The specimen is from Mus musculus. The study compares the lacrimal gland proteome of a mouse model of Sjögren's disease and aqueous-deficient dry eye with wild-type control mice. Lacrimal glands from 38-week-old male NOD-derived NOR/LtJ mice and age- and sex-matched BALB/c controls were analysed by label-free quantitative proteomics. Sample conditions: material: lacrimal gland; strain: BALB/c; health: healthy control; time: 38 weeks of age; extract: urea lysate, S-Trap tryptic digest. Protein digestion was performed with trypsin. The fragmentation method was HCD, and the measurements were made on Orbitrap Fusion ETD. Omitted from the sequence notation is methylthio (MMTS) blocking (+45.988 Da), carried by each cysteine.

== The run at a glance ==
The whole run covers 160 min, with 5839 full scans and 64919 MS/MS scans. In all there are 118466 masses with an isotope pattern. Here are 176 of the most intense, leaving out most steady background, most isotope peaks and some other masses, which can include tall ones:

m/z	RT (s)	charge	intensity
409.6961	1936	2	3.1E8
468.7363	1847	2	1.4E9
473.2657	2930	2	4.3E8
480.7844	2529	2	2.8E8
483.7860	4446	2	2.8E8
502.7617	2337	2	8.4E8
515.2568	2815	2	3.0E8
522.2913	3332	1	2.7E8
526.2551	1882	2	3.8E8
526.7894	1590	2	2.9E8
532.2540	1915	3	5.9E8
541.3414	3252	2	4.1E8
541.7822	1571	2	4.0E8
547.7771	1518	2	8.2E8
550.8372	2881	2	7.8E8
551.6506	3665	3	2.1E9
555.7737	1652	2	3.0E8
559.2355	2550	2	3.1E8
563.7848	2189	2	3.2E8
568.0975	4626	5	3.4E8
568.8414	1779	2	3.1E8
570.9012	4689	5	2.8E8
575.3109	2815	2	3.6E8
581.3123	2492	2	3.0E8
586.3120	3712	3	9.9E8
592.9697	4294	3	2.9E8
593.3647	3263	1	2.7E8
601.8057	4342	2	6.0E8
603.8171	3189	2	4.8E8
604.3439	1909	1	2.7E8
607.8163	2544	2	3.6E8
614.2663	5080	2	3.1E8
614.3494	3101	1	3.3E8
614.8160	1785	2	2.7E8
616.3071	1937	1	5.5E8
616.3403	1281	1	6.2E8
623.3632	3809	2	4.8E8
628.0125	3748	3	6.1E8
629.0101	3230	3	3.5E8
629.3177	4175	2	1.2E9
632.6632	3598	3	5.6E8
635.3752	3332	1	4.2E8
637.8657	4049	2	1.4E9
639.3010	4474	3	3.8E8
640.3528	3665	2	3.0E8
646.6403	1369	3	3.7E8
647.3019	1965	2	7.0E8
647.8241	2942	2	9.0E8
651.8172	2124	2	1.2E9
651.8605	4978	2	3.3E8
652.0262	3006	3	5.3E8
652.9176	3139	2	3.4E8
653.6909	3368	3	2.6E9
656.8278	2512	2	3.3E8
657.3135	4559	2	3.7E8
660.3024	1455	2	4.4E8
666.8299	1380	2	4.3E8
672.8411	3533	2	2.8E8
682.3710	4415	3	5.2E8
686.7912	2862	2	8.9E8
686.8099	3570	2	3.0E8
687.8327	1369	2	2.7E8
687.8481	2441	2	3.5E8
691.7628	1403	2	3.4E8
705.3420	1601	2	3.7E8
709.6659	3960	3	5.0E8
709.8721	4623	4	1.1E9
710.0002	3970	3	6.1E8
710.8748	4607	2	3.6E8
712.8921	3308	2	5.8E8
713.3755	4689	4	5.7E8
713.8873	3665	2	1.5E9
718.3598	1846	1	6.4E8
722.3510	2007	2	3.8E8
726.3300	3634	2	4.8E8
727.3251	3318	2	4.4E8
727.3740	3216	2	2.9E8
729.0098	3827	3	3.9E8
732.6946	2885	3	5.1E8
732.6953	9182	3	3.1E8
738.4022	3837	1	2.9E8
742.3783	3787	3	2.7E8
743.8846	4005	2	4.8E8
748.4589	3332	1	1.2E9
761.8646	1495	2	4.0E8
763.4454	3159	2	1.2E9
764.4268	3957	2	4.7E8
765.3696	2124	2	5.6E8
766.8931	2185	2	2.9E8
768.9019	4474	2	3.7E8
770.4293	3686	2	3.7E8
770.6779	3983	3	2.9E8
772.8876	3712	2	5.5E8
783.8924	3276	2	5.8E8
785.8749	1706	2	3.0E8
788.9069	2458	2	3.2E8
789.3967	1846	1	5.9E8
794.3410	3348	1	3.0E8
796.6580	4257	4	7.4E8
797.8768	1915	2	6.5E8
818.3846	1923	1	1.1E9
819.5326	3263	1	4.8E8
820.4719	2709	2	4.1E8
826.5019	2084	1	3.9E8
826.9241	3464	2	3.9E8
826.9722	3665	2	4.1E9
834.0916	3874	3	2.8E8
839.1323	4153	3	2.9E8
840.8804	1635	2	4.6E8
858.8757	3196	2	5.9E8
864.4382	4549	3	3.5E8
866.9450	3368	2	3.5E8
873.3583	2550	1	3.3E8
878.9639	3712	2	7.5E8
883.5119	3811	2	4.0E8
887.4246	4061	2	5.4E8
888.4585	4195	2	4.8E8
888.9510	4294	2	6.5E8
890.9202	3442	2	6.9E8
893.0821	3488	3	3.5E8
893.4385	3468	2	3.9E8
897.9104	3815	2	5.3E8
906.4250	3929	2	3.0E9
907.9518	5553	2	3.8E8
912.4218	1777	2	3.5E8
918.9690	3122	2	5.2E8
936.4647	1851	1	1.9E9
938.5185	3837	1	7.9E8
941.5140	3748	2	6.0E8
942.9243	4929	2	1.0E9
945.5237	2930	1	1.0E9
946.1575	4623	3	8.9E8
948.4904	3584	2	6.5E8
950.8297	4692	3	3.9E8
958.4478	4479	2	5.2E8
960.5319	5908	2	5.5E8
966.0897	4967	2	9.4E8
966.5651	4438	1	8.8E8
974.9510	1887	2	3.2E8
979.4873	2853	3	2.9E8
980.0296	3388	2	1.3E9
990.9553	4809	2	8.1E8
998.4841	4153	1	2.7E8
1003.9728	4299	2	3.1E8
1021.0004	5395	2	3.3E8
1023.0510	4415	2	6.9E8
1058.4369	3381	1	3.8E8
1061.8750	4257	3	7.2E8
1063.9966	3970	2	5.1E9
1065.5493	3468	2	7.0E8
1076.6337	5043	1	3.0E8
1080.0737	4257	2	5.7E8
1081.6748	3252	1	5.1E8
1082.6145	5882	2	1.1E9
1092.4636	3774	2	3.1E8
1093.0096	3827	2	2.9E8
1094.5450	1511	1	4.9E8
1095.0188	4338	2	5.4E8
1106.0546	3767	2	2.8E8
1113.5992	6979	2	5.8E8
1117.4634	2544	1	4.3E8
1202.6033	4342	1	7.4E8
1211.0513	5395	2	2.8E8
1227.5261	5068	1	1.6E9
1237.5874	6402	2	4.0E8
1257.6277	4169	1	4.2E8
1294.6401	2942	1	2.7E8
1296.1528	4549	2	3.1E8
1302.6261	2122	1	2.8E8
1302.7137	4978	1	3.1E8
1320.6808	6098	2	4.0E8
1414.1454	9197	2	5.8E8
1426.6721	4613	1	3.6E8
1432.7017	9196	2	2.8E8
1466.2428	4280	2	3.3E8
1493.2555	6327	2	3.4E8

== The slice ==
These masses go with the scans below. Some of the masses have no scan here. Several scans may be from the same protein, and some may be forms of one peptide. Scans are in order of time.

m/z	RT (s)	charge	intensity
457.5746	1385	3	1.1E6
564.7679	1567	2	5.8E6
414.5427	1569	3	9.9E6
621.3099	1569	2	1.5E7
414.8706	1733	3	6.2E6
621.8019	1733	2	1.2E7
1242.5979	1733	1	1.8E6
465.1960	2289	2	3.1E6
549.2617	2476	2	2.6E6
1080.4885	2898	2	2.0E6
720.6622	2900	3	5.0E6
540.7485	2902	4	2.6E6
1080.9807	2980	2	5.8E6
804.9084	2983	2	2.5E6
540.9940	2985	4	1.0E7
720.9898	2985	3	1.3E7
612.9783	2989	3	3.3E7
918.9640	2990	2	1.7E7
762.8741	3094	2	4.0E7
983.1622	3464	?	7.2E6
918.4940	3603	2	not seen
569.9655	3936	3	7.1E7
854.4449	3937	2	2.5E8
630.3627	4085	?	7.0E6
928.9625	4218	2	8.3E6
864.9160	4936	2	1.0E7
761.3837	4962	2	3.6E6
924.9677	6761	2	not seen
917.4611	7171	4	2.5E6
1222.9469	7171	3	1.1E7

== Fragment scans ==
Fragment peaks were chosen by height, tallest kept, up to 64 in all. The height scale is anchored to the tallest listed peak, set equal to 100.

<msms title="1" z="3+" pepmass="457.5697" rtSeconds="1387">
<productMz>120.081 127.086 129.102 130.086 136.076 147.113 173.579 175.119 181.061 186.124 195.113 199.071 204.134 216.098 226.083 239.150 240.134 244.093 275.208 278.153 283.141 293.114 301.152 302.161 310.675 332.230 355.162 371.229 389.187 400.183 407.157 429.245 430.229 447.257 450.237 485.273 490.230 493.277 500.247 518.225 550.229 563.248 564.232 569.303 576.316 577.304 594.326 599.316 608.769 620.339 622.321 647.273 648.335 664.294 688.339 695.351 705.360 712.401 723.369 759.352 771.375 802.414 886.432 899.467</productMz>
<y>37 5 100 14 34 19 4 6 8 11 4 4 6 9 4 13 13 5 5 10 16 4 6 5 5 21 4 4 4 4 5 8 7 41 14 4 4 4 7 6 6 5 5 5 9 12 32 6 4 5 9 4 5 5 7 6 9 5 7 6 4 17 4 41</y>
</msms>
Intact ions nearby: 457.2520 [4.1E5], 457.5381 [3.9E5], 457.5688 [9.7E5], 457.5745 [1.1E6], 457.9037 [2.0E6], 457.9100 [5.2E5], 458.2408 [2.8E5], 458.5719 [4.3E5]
Explained peaks: y1 147.113, y2 275.208, y3 332.230, y4 447.257, y5 594.326, y6 723.369, y7 886.432, b3 371.229, b4 485.273, b5 648.335, y1-H2O 129.102, y1-NH3 130.086, y4-H2O 429.245, y4-NH3 430.229, y5-NH3 577.304, y6-H2O 705.360, a5 620.339, internal N(+0.98)GK 301.152, internal ENY 407.157, F immonium 120.081, Y immonium 136.076
Peptide candidates:
* IKENYEFN(+0.98)GKK [near certain]

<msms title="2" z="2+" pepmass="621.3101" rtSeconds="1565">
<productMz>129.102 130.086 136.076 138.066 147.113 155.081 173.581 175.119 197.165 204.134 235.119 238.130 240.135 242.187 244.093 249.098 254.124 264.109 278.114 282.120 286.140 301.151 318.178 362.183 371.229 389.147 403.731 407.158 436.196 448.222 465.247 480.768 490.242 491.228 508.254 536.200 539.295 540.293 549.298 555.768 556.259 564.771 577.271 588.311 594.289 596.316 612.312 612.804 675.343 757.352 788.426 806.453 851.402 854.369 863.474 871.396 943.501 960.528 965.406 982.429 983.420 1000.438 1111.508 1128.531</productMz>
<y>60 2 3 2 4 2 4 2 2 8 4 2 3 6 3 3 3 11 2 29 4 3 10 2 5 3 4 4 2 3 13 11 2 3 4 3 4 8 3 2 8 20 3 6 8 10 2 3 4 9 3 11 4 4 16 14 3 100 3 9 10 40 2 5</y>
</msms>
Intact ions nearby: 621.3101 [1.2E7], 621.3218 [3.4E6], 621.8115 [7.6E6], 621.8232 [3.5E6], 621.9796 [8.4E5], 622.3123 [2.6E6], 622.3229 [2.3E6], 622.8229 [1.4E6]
Compared with scan 1, this peptide measures about 129.08 Da lighter. Recurring here: scan 1's b3 and y1. Moved by the same mass: that scan's y4 to 318.178 (y3 here), y5 to 465.247 (y4 here), y6 to 594.289 (y5 here), y7 to 757.352 (y6 here).
Explained peaks: y1 147.113, y2 204.134, y3 318.178, y4 465.247, y5 594.289, y6 757.352, y7 871.396, y8 1000.438, y9 1128.531, y9²⁺ 564.771, b2 242.187, b3 371.229, y1-H2O 129.102, y1-NH3 130.086, y3-NH3 301.151, y4-NH3 448.222, y7-NH3 854.369, y8-H2O 982.429, y8-NH3 983.420, y9-NH3 1111.508, y9-H2O²⁺ 555.768, y9-NH3²⁺ 556.259, prec-H2O²⁺ 612.312, prec-NH3²⁺ 612.804, internal ENY-H2O 389.147, internal ENY 407.158, internal ENYE 536.200, Y immonium 136.076
Peptide candidates:
* IKENYEFNGK [near certain]

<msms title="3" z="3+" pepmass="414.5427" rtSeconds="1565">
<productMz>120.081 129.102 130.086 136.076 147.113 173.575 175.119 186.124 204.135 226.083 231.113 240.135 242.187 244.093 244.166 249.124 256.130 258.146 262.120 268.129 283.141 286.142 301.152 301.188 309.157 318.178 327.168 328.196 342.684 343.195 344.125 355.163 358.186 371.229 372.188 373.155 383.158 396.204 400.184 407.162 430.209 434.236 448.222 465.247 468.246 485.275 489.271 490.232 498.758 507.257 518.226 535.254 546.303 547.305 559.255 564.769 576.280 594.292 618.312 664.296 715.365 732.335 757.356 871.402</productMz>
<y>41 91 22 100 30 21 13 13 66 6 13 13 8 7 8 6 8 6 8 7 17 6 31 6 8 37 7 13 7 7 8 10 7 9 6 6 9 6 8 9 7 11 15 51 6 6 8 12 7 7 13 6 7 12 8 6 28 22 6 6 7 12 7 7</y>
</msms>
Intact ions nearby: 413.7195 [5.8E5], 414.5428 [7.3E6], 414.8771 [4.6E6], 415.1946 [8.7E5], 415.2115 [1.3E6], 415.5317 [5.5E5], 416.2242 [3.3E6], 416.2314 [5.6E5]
The same neutral mass as scan 2, at another charge and at about the same time. The peaks in common include that scan's y1, y2, y3, y4, y5, y6, y7 and y9²⁺.
Explained peaks: y1 147.113, y2 204.135, y3 318.178, y4 465.247, y5 594.292, y6 757.356, y7 871.402, y9²⁺ 564.769, b2 242.187, b3 371.229, b4 485.275, y1-H2O 129.102, y1-NH3 130.086, y2-H2O 186.124, y3-NH3 301.152, y4-NH3 448.222, y5-H2O 576.280, b4-NH3 468.246, internal EN-H2O 226.083, internal KE-H2O 240.135, internal EN 244.093, internal KE 258.146, internal FN 262.120, internal KEN 372.188, internal KENY 535.254, F immonium 120.081, Y immonium 136.076
Peptide candidates:
* IKENYEFNGK [near certain]

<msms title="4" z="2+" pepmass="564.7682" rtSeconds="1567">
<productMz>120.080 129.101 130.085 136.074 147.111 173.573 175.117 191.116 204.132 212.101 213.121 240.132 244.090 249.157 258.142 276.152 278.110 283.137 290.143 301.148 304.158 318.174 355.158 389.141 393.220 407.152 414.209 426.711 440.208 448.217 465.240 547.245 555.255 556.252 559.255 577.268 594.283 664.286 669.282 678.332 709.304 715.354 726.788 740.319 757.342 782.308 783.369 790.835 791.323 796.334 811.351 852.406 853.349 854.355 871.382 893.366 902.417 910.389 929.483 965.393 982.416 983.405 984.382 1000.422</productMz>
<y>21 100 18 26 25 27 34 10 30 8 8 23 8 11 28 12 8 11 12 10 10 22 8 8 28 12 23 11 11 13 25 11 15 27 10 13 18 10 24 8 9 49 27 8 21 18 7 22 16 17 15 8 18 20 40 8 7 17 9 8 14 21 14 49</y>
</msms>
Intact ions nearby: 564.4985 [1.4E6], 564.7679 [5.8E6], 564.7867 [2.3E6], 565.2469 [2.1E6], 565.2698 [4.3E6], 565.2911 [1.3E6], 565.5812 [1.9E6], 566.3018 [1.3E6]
Compared with scan 2, this peptide measures about 113.08 Da lighter. Shared peaks include that scan's y1, y2, y3, y4, y5, y6, y7 and y8. Moved by the same mass: that scan's b3 to 258.142 (b2 here).
Explained peaks: y1 147.111, y2 204.132, y3 318.174, y4 465.240, y5 594.283, y6 757.342, y7 871.382, y8 1000.422, b2 258.142, b5 664.286, b6 811.351, b8 982.416, y1-H2O 129.101, y1-NH3 130.085, y3-NH3 301.148, y4-NH3 448.217, y6-NH3 740.319, y7-NH3 854.355, y8-NH3 983.405, b2-H2O 240.132, b3-NH3 355.158, b8-NH3 965.393, prec-NH3²⁺ 556.252, internal EN 244.090, internal NY 278.110, internal ENY-H2O 389.141, internal ENY 407.152, F immonium 120.080, Y immonium 136.074
Peptide candidates:
* KENYEFNGK [near certain]

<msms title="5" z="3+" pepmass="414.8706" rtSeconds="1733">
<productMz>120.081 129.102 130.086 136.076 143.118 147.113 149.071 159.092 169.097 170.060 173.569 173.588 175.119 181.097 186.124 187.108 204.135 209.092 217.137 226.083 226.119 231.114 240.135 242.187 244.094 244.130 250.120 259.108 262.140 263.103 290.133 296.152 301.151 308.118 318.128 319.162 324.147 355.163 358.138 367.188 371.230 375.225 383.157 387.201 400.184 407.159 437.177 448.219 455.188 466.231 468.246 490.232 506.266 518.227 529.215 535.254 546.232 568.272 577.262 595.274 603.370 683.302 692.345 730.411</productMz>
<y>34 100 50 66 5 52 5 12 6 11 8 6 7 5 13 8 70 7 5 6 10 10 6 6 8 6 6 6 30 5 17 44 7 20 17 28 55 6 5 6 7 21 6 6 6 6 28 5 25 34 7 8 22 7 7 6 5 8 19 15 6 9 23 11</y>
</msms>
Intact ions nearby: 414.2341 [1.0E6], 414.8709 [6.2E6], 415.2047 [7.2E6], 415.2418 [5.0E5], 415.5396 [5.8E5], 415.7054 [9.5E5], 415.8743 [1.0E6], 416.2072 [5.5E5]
Relative to scan 3, the neutral mass is about 0.98 Da heavier. Shared peaks include that scan's b2, b3, y1 and y2. Moved by the same mass: scan 3's y3 to 319.162, y4 to 466.231, y5 to 595.274.
Explained peaks: y1 147.113, y2 204.135, y3 319.162, y4 466.231, y5 595.274, b2 242.187, b3 371.230, y1-H2O 129.102, y1-NH3 130.086, y2-H2O 186.124, y2-NH3 187.108, y3-H2O 301.151, y4-H2O 448.219, y5-H2O 577.262, b4-NH3 468.246, internal ENY 407.159, internal KENY 535.254, F immonium 120.081, Y immonium 136.076
Peptide candidates:
* IKENYEFN(+0.98)GK [near certain]

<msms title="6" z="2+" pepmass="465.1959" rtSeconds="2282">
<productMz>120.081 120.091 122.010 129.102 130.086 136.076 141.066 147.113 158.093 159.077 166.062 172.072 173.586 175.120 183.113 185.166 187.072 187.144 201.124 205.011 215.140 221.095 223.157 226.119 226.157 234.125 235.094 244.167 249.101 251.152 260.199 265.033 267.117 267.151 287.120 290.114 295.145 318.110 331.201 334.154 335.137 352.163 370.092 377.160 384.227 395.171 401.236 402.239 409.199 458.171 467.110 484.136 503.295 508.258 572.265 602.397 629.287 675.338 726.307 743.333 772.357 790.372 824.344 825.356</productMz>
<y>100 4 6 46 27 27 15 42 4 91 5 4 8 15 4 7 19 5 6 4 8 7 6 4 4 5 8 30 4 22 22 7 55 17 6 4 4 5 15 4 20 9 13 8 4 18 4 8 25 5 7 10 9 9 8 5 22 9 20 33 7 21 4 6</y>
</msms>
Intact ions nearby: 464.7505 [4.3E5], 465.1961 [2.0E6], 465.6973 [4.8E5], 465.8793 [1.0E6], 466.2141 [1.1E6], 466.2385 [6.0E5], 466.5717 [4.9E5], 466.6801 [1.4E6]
Explained peaks: y1 147.113, y2 260.199, y3 409.199, y4 572.265, y5 629.287, y6 743.333, b2 187.072, y1-H2O 129.102, y1-NH3 130.086, y6-NH3 726.307, a2 159.077, internal NGY 335.137, internal GYC 370.092, internal NGYC 484.136, Y immonium 136.076
Peptide candidates:
* DANGYCIK [near certain]

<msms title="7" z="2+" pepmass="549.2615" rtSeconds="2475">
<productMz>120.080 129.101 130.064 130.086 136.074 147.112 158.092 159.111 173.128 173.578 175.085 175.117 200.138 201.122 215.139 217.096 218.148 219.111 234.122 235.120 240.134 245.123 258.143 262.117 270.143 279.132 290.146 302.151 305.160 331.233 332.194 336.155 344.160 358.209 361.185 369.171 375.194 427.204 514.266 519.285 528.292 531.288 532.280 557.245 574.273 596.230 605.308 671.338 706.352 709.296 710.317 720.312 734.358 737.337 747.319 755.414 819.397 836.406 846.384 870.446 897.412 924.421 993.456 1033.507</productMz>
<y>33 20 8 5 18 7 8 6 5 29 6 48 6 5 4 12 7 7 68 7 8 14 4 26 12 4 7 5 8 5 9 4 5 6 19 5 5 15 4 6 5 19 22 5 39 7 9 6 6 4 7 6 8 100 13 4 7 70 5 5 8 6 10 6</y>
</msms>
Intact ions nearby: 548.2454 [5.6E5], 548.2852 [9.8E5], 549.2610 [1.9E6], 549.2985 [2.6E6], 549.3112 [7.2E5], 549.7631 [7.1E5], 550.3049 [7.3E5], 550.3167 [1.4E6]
Explained peaks: y1 175.117, y2 290.146, y3 427.204, y4 574.273, y5 737.337, y5²⁺ 369.171, y6 836.406, b2 262.117, b3 361.185, y1-NH3 158.092, y4-NH3 557.245, y5-NH3 720.312, b3-NH3 344.160, a2 234.122, F immonium 120.080, Y immonium 136.074
Peptide candidates:
* NFVYFHDR [near certain]

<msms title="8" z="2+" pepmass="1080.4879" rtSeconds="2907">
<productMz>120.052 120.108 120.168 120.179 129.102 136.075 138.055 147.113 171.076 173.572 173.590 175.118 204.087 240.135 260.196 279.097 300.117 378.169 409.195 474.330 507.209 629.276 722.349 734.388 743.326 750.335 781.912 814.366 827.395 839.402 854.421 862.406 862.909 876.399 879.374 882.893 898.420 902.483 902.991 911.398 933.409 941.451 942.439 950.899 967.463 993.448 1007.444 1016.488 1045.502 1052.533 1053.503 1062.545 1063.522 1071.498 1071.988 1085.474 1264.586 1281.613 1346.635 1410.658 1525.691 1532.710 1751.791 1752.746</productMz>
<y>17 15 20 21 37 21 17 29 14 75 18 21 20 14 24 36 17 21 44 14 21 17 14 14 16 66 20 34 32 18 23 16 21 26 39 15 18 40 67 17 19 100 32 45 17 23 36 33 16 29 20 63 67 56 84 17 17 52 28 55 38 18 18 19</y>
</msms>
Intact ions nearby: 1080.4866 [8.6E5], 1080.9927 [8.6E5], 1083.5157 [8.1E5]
Compared with scan 6, the neutral mass is about 1230.58 Da heavier. Recurring here: scan 6's y1, y2, y3, y5 and y6.
Explained peaks: y1 147.113, y2 260.196, y3 409.195, y5 629.276, y6 743.326, y7 814.366, y9 1085.474, y11 1281.613, y12 1410.658, y13 1525.691, y14²⁺ 827.395, y16²⁺ 941.451, b2 279.097, b3 378.169, b4 507.209, b6 750.335, b7 879.374, b11 1346.635, b15 1751.791, b15²⁺ 876.399, b16²⁺ 950.899, b17²⁺ 1007.444, y1-H2O 129.102, y11-NH3 1264.586, prec-H2O²⁺ 1071.498, prec-NH3²⁺ 1071.988, Y immonium 136.075
Peptide candidates:
* YDVEKDEPVRDANGYCIK [near certain]

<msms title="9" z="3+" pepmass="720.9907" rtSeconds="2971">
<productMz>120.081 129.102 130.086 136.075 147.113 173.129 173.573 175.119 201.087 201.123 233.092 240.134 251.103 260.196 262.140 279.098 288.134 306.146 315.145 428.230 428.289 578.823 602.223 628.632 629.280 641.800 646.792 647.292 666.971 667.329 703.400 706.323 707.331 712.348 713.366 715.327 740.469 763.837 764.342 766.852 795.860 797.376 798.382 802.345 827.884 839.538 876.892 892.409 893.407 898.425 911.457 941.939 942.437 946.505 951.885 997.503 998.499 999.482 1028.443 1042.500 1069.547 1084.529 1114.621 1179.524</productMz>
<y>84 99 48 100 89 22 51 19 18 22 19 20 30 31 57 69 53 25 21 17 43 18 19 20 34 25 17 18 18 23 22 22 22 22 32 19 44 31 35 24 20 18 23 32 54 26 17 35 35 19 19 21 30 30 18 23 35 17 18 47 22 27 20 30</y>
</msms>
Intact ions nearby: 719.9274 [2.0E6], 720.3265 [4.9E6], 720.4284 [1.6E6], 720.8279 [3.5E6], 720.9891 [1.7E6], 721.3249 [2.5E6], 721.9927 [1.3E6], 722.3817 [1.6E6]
Against scan 8, the neutral mass is about 0.99 Da heavier. Shared peaks include scan 8's b2, y1, y2 and y5. Shifted by that mass, divided by the ion's charge: that scan's b15²⁺ to 876.892, y14²⁺ to 827.884, y16²⁺ to 941.939.
Explained peaks: y1 147.113, y2 260.196, y5 629.280, y5²⁺ 315.145, y11²⁺ 641.800, y12²⁺ 706.323, y13²⁺ 763.837, y14²⁺ 827.884, y15²⁺ 892.409, y16²⁺ 941.939, b2 279.098, b13²⁺ 766.852, b15²⁺ 876.892, y1-H2O 129.102, y1-NH3 130.086, a2 251.103, prec-NH3³⁺ 715.327, Y immonium 136.075, y13²⁺ 13C 764.342, y16²⁺ 13C 942.437
Peptide candidates:
* YDVEKDEPVRDAN(+0.98)GYCIK [very likely]

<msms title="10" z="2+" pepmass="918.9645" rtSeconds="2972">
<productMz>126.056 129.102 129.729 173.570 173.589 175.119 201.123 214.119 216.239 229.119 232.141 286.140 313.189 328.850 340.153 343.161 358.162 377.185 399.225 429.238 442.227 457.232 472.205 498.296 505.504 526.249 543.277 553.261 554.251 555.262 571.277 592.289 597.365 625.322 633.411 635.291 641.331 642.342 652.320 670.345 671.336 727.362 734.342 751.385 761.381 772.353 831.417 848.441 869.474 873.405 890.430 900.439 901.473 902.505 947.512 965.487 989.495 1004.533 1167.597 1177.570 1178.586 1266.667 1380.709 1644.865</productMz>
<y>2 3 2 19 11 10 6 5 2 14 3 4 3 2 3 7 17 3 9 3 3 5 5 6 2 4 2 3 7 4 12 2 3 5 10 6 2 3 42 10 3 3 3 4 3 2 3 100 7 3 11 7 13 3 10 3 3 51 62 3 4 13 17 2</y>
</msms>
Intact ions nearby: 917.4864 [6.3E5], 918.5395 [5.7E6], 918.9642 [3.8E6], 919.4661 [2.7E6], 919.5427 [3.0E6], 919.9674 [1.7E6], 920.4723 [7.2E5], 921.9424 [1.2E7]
Explained peaks: y1 175.119, y2 232.141, y5 555.262, y6 652.320, y7 751.385, y8 848.441, y9 947.512, y10 1004.533, y11 1167.597, y12 1266.667, y13 1380.709, b2 229.119, b3 358.162, b4 457.232, b5 571.277, b6 670.345, b8 890.430, b9 989.495, y6-NH3 635.291, y8-NH3 831.417, y12-NH3²⁺ 625.322, b3-H2O 340.153, b5-H2O 553.261, b5-NH3 554.251, b8-NH3 873.405, a2 201.123, a4 429.238, a5 543.277, internal VN 214.119, internal VNV 313.189, internal EVN 343.161, internal NVY 377.185, internal EEVN 472.205
Peptide candidates:
* VEEVNVYGVPVPGHEGR [near certain]

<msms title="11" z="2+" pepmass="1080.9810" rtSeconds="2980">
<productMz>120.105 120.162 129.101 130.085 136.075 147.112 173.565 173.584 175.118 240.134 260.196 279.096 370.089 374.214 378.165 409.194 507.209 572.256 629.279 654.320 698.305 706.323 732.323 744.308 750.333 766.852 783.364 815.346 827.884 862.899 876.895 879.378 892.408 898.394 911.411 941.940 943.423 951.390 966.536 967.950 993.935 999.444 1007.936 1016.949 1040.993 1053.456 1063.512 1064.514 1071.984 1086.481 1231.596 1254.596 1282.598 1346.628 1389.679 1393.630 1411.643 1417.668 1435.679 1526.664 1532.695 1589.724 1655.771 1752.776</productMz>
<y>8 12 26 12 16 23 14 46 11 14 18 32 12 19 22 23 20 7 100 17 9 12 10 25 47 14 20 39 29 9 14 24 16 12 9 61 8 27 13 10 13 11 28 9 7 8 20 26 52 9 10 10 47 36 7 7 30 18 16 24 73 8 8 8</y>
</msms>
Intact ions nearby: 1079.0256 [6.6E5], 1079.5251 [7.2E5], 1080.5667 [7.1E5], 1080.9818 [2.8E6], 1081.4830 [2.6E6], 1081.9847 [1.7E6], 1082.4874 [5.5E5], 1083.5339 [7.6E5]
The same neutral mass as scan 9, at another charge and at about the same time. Shared peaks include that scan's b15²⁺, y1, y2, y5, y12²⁺, y14²⁺, y15²⁺ and y16²⁺.
Explained peaks: y1 147.112, y2 260.196, y3 409.194, y4 572.256, y5 629.279, y6 744.308, y7 815.346, y9 1086.481, y11 1282.598, y12 1411.643, y12²⁺ 706.323, y13 1526.664, y14²⁺ 827.884, y15²⁺ 892.408, y16²⁺ 941.940, y17²⁺ 999.444, b2 279.096, b3 378.165, b4 507.209, b6 750.333, b7 879.378, b10 1231.596, b11 1346.628, b12 1417.668, b13 1532.695, b13²⁺ 766.852, b14 1589.724, b15 1752.776, b15²⁺ 876.895, b16²⁺ 951.390, b17²⁺ 1007.936, y1-H2O 129.101, y1-NH3 130.085, y12-H2O 1393.630, b6-H2O 732.323, prec-H2O²⁺ 1071.984, internal GYC 370.089, internal PVRDAN(+0.98) 654.320, Y immonium 136.075
Peptide candidates:
* YDVEKDEPVRDAN(+0.98)GYCIK [near certain]

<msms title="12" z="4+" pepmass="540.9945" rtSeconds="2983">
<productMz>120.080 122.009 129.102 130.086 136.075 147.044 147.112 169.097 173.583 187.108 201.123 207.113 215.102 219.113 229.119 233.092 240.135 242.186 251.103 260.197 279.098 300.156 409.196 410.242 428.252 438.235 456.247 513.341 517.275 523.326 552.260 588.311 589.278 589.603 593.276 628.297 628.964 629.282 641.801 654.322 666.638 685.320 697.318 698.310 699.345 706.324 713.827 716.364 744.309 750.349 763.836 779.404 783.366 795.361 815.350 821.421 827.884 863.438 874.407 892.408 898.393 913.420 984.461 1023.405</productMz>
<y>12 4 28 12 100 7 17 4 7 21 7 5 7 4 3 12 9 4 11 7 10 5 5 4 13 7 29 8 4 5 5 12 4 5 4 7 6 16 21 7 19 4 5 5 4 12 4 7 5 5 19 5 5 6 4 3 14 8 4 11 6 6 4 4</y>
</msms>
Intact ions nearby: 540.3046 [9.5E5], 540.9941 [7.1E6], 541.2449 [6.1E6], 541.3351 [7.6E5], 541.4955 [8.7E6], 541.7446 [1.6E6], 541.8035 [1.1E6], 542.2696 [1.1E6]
The same neutral mass as scan 9, in a different charge state and at about the same time. Shared peaks include scan 9's y1, y2, y5, y11²⁺, y12²⁺, y13²⁺, y14²⁺ and y15²⁺.
Explained peaks: y1 147.112, y2 260.197, y3 409.196, y5 629.282, y6 744.309, y7 815.350, y10²⁺ 593.276, y11²⁺ 641.801, y12²⁺ 706.324, y13²⁺ 763.836, y14²⁺ 827.884, y14³⁺ 552.260, y15²⁺ 892.408, y16³⁺ 628.297, y17³⁺ 666.638, b2 279.098, b14²⁺ 795.361, y1-H2O 129.102, y1-NH3 130.086, y2-H2O 242.186, y12-H2O²⁺ 697.318, a2 251.103, internal DV-CO 187.108, internal VE-CO 201.123, internal DV 215.102, internal VE 229.119, internal PVRDAN(+0.98) 654.322, Y immonium 136.075
Peptide candidates:
* YDVEKDEPVRDAN(+0.98)GYCIK [near certain]

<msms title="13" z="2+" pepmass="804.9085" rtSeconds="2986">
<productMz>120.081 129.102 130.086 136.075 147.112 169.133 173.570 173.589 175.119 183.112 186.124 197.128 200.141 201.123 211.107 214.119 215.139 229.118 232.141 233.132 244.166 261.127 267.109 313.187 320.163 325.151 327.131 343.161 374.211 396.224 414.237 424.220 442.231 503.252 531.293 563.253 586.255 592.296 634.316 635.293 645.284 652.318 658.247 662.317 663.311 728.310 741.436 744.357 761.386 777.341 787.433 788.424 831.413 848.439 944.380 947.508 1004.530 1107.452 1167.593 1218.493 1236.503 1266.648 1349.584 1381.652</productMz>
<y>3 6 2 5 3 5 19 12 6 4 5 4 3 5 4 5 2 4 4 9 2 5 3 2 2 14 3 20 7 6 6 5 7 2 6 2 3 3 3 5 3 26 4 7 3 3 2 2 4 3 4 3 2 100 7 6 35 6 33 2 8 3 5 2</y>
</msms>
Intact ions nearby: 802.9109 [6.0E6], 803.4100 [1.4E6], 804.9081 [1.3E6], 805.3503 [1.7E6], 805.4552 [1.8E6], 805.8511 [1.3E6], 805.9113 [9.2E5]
Compared with scan 10, the neutral mass is about 228.11 Da lighter. The peaks in common include scan 10's y1, y2, y6, y8, y9, y10 and y11. Moved by the same mass: that scan's b4 to 229.118 (b2 here), b5 to 343.161 (b3 here), b6 to 442.231 (b4 here), b8 to 662.317 (b6 here), b9 to 761.386 (b7 here).
Explained peaks: y1 175.119, y2 232.141, y6 652.318, y8 848.439, y9 947.508, y10 1004.530, y11 1167.593, b2 229.118, b3 343.161, b4 442.231, b6 662.317, b7 761.386, y6-NH3 635.293, y8-NH3 831.413, b2-H2O 211.107, b3-H2O 325.151, b4-H2O 424.220, b6-NH3 645.284, b7-NH3 744.357, a2 201.123, a4 414.237, a6 634.316, internal VP-CO 169.133, internal VN-CO 186.124, internal VP 197.128, internal VN 214.119, internal HE 267.109, internal VNV 313.187, internal VYG 320.163, Y immonium 136.075
Peptide candidates:
* EVNVYGVPVPGHEGR [near certain]

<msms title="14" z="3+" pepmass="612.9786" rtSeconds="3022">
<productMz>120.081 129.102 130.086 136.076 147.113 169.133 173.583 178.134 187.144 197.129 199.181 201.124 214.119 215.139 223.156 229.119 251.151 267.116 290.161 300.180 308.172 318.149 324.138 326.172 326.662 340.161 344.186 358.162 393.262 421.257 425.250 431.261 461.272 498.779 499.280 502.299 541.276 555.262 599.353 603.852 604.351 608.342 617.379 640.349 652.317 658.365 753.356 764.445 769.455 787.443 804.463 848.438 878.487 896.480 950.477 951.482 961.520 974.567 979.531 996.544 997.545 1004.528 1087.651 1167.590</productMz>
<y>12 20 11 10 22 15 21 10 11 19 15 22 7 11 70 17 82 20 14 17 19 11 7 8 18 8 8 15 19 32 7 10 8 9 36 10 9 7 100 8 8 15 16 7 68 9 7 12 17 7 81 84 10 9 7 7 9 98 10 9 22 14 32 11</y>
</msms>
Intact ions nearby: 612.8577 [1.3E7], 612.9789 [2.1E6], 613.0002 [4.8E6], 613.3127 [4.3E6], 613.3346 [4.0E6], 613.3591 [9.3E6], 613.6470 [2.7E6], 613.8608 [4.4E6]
The same neutral mass as scan 10, in a different charge state. The peaks in common include scan 10's b2, b3, y5, y6, y8, y10 and y11.
Explained peaks: y5 555.262, y6 652.317, y6²⁺ 326.662, y8 848.438, y10 1004.528, y11 1167.590, b2 229.119, b3 358.162, y6-NH3²⁺ 318.149, a2 201.124, Y immonium 136.076
Peptide candidates:
* VEEVNVYGVPVPGHEGR [very likely]

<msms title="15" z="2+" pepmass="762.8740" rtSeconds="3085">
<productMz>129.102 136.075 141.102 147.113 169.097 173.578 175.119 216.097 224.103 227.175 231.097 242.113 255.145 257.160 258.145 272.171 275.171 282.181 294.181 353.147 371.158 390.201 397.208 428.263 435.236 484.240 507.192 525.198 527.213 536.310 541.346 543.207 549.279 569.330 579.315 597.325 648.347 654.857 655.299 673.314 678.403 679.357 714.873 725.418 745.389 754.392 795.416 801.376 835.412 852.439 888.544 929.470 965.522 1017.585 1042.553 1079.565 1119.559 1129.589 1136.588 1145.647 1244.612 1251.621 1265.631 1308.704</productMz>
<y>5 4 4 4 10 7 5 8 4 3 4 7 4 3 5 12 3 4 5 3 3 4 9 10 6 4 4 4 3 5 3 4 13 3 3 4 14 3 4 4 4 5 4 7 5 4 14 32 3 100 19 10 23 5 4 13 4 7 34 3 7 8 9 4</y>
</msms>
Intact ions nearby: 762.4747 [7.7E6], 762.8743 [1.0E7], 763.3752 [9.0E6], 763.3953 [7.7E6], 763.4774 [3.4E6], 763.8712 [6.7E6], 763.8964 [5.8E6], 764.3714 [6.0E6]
Explained peaks: y1 175.119, y2 272.171, y3 435.236, y4 549.279, y5 648.347, y6 795.416, y7 852.439, y8 965.522, y9 1079.565, y10 1136.588, y11 1265.631, b7 673.314, y2-NH3 255.145, y7-NH3 835.412, y10-NH3 1119.559, b3-H2O 242.113, b4-H2O 371.158, b6-NH3 543.207, b7-H2O 655.299, internal TE 231.097, Y immonium 136.075
Peptide candidates:
* ASTEGNIGFVNYPR [near certain]

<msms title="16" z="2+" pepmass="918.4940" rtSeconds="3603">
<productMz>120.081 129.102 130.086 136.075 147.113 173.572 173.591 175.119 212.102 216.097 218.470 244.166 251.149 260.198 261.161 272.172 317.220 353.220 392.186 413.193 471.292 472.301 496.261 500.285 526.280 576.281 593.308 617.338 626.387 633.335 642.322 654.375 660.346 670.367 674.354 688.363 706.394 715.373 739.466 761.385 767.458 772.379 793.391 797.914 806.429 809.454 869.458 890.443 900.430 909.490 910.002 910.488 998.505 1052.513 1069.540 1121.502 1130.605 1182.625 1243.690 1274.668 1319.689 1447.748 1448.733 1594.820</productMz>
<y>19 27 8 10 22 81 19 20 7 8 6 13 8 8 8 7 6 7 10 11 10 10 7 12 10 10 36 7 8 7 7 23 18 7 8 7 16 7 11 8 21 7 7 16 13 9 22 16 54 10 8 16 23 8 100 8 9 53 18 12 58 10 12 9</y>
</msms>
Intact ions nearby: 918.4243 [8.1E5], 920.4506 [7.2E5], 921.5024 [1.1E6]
Explained peaks: y1 175.119, y4 496.261, y5 593.308, y6 706.394, y7 869.458, y8 998.505, y9 1069.540, y10 1182.625, y11 1319.689, y11²⁺ 660.346, y12 1447.748, y13 1594.820, y13²⁺ 797.914, b5 654.375, b6 767.458, b9 1130.605, b10 1243.690, y5-NH3 576.281, y9-NH3 1052.513, y12-H2O²⁺ 715.373, b4-NH3 500.285, a6 739.466, prec-H2O²⁺ 909.490, prec-NH3²⁺ 910.002, internal LF 261.161, internal FQH 413.193, internal LFQH 526.280, F immonium 120.081, Y immonium 136.075
Peptide candidates:
* KLFQHIAEYLPSYAR [near certain]

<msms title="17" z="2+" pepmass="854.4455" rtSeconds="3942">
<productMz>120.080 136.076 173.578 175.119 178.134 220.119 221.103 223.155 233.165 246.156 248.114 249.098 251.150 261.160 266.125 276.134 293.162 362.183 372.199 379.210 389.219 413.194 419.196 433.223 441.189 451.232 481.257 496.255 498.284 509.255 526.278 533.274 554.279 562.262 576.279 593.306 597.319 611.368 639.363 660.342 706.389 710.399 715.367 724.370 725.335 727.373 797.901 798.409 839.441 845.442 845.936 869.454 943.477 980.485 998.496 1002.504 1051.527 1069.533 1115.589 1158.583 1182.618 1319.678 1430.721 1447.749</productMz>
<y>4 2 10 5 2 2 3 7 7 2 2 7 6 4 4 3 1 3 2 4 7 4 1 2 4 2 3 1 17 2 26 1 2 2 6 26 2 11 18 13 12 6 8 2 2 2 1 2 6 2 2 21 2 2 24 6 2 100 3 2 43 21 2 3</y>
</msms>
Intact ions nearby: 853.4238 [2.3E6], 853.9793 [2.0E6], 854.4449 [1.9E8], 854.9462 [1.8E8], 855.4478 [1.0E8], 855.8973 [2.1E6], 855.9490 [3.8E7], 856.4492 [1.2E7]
Relative to scan 16, the neutral mass is about 128.10 Da lighter. The peaks in common include scan 16's y6, y7, y8, y9, y10, y11, y11²⁺ and y13²⁺. Shifted by that mass: scan 16's b5 to 526.278 (b4 here), b6 to 639.363 (b5 here), b9 to 1002.504 (b8 here), b10 to 1115.589 (b9 here).
Explained peaks: y1 175.119, y2 246.156, y4 496.255, y5 593.306, y6 706.389, y7 869.454, y8 998.496, y9 1069.533, y10 1182.618, y11 1319.678, y11²⁺ 660.342, y12²⁺ 724.370, y13²⁺ 797.901, b2 261.160, b3 389.219, b4 526.278, b5 639.363, b6 710.399, b7 839.441, b8 1002.504, b9 1115.589, y5-NH3 576.279, y8-H2O 980.485, y9-H2O 1051.527, y12-NH3 1430.721, y12-H2O²⁺ 715.367, b4-NH3 509.255, a2 233.165, a4 498.284, a5 611.368, prec-H2O²⁺ 845.442, prec-NH3²⁺ 845.936, internal HI-CO 223.155, internal HI 251.150, internal QH 266.125, internal FQ 276.134, internal QHI 379.210, internal FQH 413.194, internal PSYA 419.196, internal HIAE 451.232, F immonium 120.080, Y immonium 136.076, y13²⁺ 13C 798.409
Peptide candidates:
* LFQHIAEYLPSYAR [near certain]

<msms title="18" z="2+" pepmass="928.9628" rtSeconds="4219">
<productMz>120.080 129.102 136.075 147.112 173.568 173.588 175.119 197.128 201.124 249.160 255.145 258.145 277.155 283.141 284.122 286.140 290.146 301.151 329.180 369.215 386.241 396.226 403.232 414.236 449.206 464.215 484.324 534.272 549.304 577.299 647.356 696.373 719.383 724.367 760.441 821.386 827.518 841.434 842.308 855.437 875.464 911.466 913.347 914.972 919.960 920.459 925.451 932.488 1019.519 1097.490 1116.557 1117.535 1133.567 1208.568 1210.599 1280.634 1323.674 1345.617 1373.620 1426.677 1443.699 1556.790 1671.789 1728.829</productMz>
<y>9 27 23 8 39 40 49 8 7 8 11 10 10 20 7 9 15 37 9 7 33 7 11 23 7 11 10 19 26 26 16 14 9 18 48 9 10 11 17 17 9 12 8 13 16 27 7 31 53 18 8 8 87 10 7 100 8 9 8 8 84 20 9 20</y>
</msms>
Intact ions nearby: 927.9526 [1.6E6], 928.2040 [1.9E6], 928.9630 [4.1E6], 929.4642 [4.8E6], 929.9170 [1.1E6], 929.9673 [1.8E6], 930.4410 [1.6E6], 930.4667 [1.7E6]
Explained peaks: y1 175.119, y2 290.146, y3 403.232, y4 534.272, y5 647.356, y6 760.441, y7 875.464, y8 932.488, y9 1019.519, y10 1133.567, y11 1280.634, y12 1443.699, y13 1556.790, y15 1728.829, b3 301.151, b4 414.236, b5 577.299, b6 724.367, b8 925.451, b10 1097.490, y12-NH3 1426.677, b3-H2O 283.141, b3-NH3 284.122, b4-H2O 396.226, b7-NH3 821.386, a4 386.241, a5 549.304, a6 696.373, prec-H2O²⁺ 919.960, prec-NH3²⁺ 920.459, internal IY-CO 249.160, internal IY 277.155, internal GDI 286.140, internal GDIY 449.206, F immonium 120.080, Y immonium 136.075
Peptide candidates:
* KGDIYFNSGDLLMIDR [near certain]

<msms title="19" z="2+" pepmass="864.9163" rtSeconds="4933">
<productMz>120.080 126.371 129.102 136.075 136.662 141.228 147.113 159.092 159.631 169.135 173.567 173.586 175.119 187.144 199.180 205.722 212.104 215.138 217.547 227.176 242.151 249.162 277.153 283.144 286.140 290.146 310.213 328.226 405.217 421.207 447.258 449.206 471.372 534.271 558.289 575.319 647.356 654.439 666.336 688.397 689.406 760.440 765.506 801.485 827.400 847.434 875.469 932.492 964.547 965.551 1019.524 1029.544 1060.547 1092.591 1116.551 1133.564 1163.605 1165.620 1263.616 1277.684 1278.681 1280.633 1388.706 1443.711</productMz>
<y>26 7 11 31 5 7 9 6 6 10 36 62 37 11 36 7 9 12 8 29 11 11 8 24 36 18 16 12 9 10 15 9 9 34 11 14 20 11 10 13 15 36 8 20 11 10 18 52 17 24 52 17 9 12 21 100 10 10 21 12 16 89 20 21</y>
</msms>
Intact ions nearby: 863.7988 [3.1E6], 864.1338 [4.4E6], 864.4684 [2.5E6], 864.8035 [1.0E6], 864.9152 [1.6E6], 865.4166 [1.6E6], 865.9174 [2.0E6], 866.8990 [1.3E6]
Against scan 18, this peptide measures about 128.09 Da lighter. Shared peaks include that scan's y5, y6, y7, y8, y9, y10, y11 and y12. Shifted by that mass: scan 18's b4 to 286.140 (b3 here), b5 to 449.206 (b4 here).
Explained peaks: y1 175.119, y2 290.146, y4 534.271, y5 647.356, y6 760.440, y7 875.469, y8 932.492, y9 1019.524, y10 1133.564, y11 1280.633, y12 1443.711, b3 286.140, b4 449.206, y11-NH3 1263.616, y14-H2O²⁺ 827.400, a4 421.207, internal IY-CO 249.162, internal IY 277.153, F immonium 120.080, Y immonium 136.075
Peptide candidates:
* GDIYFNSGDLLMIDR [near certain]
Further peaks fit a co-eluting peptide: IITITGTQDQIQNAQYLLQNSVK/3 at m/z 863.80, with y1 147.113, b2 227.176, b3 328.226, y4 447.258, y5 575.319, y6 688.397, y7 801.485, y8 964.547, y11 1277.684

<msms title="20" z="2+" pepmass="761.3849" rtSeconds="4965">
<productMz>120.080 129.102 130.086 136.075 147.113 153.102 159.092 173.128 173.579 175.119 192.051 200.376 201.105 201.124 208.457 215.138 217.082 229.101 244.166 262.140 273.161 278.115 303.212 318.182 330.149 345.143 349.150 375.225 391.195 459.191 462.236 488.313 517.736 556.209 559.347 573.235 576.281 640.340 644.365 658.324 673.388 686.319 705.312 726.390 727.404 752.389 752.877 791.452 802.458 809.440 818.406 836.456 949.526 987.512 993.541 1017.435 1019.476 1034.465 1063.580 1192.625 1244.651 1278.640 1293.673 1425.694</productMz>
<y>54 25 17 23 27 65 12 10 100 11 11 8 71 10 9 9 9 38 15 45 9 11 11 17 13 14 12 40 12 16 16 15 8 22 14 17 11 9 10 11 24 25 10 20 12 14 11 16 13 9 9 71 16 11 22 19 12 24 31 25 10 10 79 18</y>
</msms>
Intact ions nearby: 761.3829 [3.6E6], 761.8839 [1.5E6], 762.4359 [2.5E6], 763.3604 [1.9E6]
Explained peaks: y1 147.113, y2 262.140, y3 375.225, y4 488.313, y5 559.347, y6 673.388, y7 836.456, y9 1063.580, y10 1192.625, y11 1293.673, b2 229.101, b3 330.149, b4 459.191, b5 573.235, b6 686.319, b9 1034.465, y1-H2O 129.102, y1-NH3 130.086, b5-NH3 556.209, b9-NH3 1017.435, a2 201.105, a6 658.324, prec-NH3²⁺ 752.877, internal YN 278.115, internal TEN 345.143, internal YNA 349.150, internal IYNA 462.236, Y immonium 136.075
Peptide candidates:
* PMTENIYNAIIDK [near certain]

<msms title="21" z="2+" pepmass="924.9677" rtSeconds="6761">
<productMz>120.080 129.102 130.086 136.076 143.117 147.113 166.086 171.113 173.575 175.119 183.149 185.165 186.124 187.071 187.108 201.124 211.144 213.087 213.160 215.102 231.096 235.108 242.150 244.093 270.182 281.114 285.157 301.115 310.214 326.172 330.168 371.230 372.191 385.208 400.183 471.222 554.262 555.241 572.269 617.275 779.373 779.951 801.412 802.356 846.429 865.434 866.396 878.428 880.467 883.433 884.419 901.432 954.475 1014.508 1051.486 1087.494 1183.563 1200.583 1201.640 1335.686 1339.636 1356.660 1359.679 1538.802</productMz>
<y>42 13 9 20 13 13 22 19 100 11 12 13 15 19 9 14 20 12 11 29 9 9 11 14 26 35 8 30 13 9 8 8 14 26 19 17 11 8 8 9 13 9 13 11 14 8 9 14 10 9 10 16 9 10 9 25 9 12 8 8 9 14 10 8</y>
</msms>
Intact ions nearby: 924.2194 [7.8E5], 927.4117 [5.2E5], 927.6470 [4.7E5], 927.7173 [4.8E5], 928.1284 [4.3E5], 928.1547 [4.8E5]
Explained peaks: y1 166.086, y2 281.114, b2 187.071, b3 301.115, b4 400.183, b5 471.222, b6 572.269, b8 802.356, b9 901.432, b11 1087.494, b12 1200.583, b14 1356.660, b6-H2O 554.262, b6-NH3 555.241, b9-H2O 883.433, b12-NH3 1183.563, b14-NH3 1339.636, a4 372.191, internal IVG 270.182, internal NVA 285.157, internal TEV 330.168, internal DIVG 385.208, F immonium 120.080
Peptide candidates:
* GENVATTEVADIVGLVDF [near certain]

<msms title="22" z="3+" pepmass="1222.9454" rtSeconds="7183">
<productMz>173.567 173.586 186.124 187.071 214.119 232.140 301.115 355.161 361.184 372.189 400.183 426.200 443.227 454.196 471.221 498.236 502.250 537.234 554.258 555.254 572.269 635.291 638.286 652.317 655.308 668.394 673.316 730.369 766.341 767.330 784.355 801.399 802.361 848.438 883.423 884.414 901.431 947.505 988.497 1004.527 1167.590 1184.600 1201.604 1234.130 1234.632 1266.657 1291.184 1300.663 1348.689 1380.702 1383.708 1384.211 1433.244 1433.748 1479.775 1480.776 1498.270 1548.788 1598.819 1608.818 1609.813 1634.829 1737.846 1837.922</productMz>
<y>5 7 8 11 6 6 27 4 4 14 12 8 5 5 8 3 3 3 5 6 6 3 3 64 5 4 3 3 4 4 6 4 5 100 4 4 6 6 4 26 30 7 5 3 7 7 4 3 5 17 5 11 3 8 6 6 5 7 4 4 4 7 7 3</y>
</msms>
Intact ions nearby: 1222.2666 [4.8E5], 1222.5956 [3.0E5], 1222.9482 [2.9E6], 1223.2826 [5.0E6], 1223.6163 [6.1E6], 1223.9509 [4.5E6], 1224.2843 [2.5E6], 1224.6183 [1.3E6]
Relative to scan 21, the neutral mass is about 1817.89 Da heavier. The peaks in common include scan 21's b2, b3, b4, b5, b6, b8 and b9.
Explained peaks: y2 232.140, y3 361.184, y6 652.317, y8 848.438, y9 947.505, y10 1004.527, y11 1167.590, y12 1266.657, y13 1380.702, y14 1479.775, y15 1608.818, y16 1737.846, y22²⁺ 1184.600, y23²⁺ 1234.130, y26²⁺ 1383.708, y27²⁺ 1433.244, y30²⁺ 1598.819, b2 187.071, b3 301.115, b4 400.183, b5 471.221, b6 572.269, b7 673.316, b8 802.361, b9 901.431, y6-NH3 635.291, b5-NH3 454.196, b6-H2O 554.258, b7-H2O 655.308, b8-H2O 784.355, b9-H2O 883.423, a4 372.189, a5 443.227, internal NV-CO 186.124, internal NV 214.119, y23²⁺ 13C 1234.632, y26²⁺ 13C 1384.211, y27²⁺ 13C 1433.748, y14 13C 1480.776, y15 13C 1609.813
Peptide candidates:
* GENVATTEVADIVGLVDFVEEVNVYGVPVPGHEGR [near certain]

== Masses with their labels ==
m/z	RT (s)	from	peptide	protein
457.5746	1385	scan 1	IKENYEFN(+0.98)GKK	Slc27a2
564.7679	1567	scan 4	KENYEFNGK	Slc27a2
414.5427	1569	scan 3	IKENYEFNGK	Slc27a2
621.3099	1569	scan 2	IKENYEFNGK	Slc27a2
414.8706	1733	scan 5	IKENYEFN(+0.98)GK	Slc27a2
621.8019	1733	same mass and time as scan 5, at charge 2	IKENYEFN(+0.98)GK	Slc27a2
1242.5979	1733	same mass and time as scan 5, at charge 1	IKENYEFN(+0.98)GK	Slc27a2
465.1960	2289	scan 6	DANGYCIK	Slc27a2
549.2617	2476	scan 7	NFVYFHDR	Slc27a2
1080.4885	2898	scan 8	YDVEKDEPVRDANGYCIK	Slc27a2
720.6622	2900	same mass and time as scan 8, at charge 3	YDVEKDEPVRDANGYCIK	Slc27a2
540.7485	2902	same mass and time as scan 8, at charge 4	YDVEKDEPVRDANGYCIK	Slc27a2
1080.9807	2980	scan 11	YDVEKDEPVRDAN(+0.98)GYCIK	Slc27a2
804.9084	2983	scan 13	EVNVYGVPVPGHEGR	Slc27a2
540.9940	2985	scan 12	YDVEKDEPVRDAN(+0.98)GYCIK	Slc27a2
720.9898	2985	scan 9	YDVEKDEPVRDAN(+0.98)GYCIK	Slc27a2
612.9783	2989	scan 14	VEEVNVYGVPVPGHEGR	Slc27a2
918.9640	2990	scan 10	VEEVNVYGVPVPGHEGR	Slc27a2
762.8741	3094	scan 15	ASTEGNIGFVNYPR	Slc27a2
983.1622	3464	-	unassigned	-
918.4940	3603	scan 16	KLFQHIAEYLPSYAR	Slc27a2
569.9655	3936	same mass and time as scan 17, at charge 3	LFQHIAEYLPSYAR	Slc27a2
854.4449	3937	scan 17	LFQHIAEYLPSYAR	Slc27a2
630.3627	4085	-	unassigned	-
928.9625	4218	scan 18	KGDIYFNSGDLLMIDR	Slc27a2
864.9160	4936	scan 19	GDIYFNSGDLLMIDR	Slc27a2
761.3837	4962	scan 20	PMTENIYNAIIDK	Slc27a2
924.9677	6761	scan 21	GENVATTEVADIVGLVDF	Slc27a2
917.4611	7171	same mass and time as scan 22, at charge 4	GENVATTEVADIVGLVDFVEEVNVYGVPVPGHEGR	Slc27a2
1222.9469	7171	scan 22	GENVATTEVADIVGLVDFVEEVNVYGVPVPGHEGR	Slc27a2

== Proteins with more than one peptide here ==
- Scans 1, 2, 3, 4, 5, 6, 7, 8, 9, 10, 11, 12, 13, 14, 15, 16, 17, 18, 19, 20, 21 and 22: 16 peptides of Long-chain fatty acid transport protein 2 (Slc27a2, O35488). These scans cover residues 363-376, 399-416, 456-471, 473-480, 489-523, 531-555 and 604-616 of its 620 residues.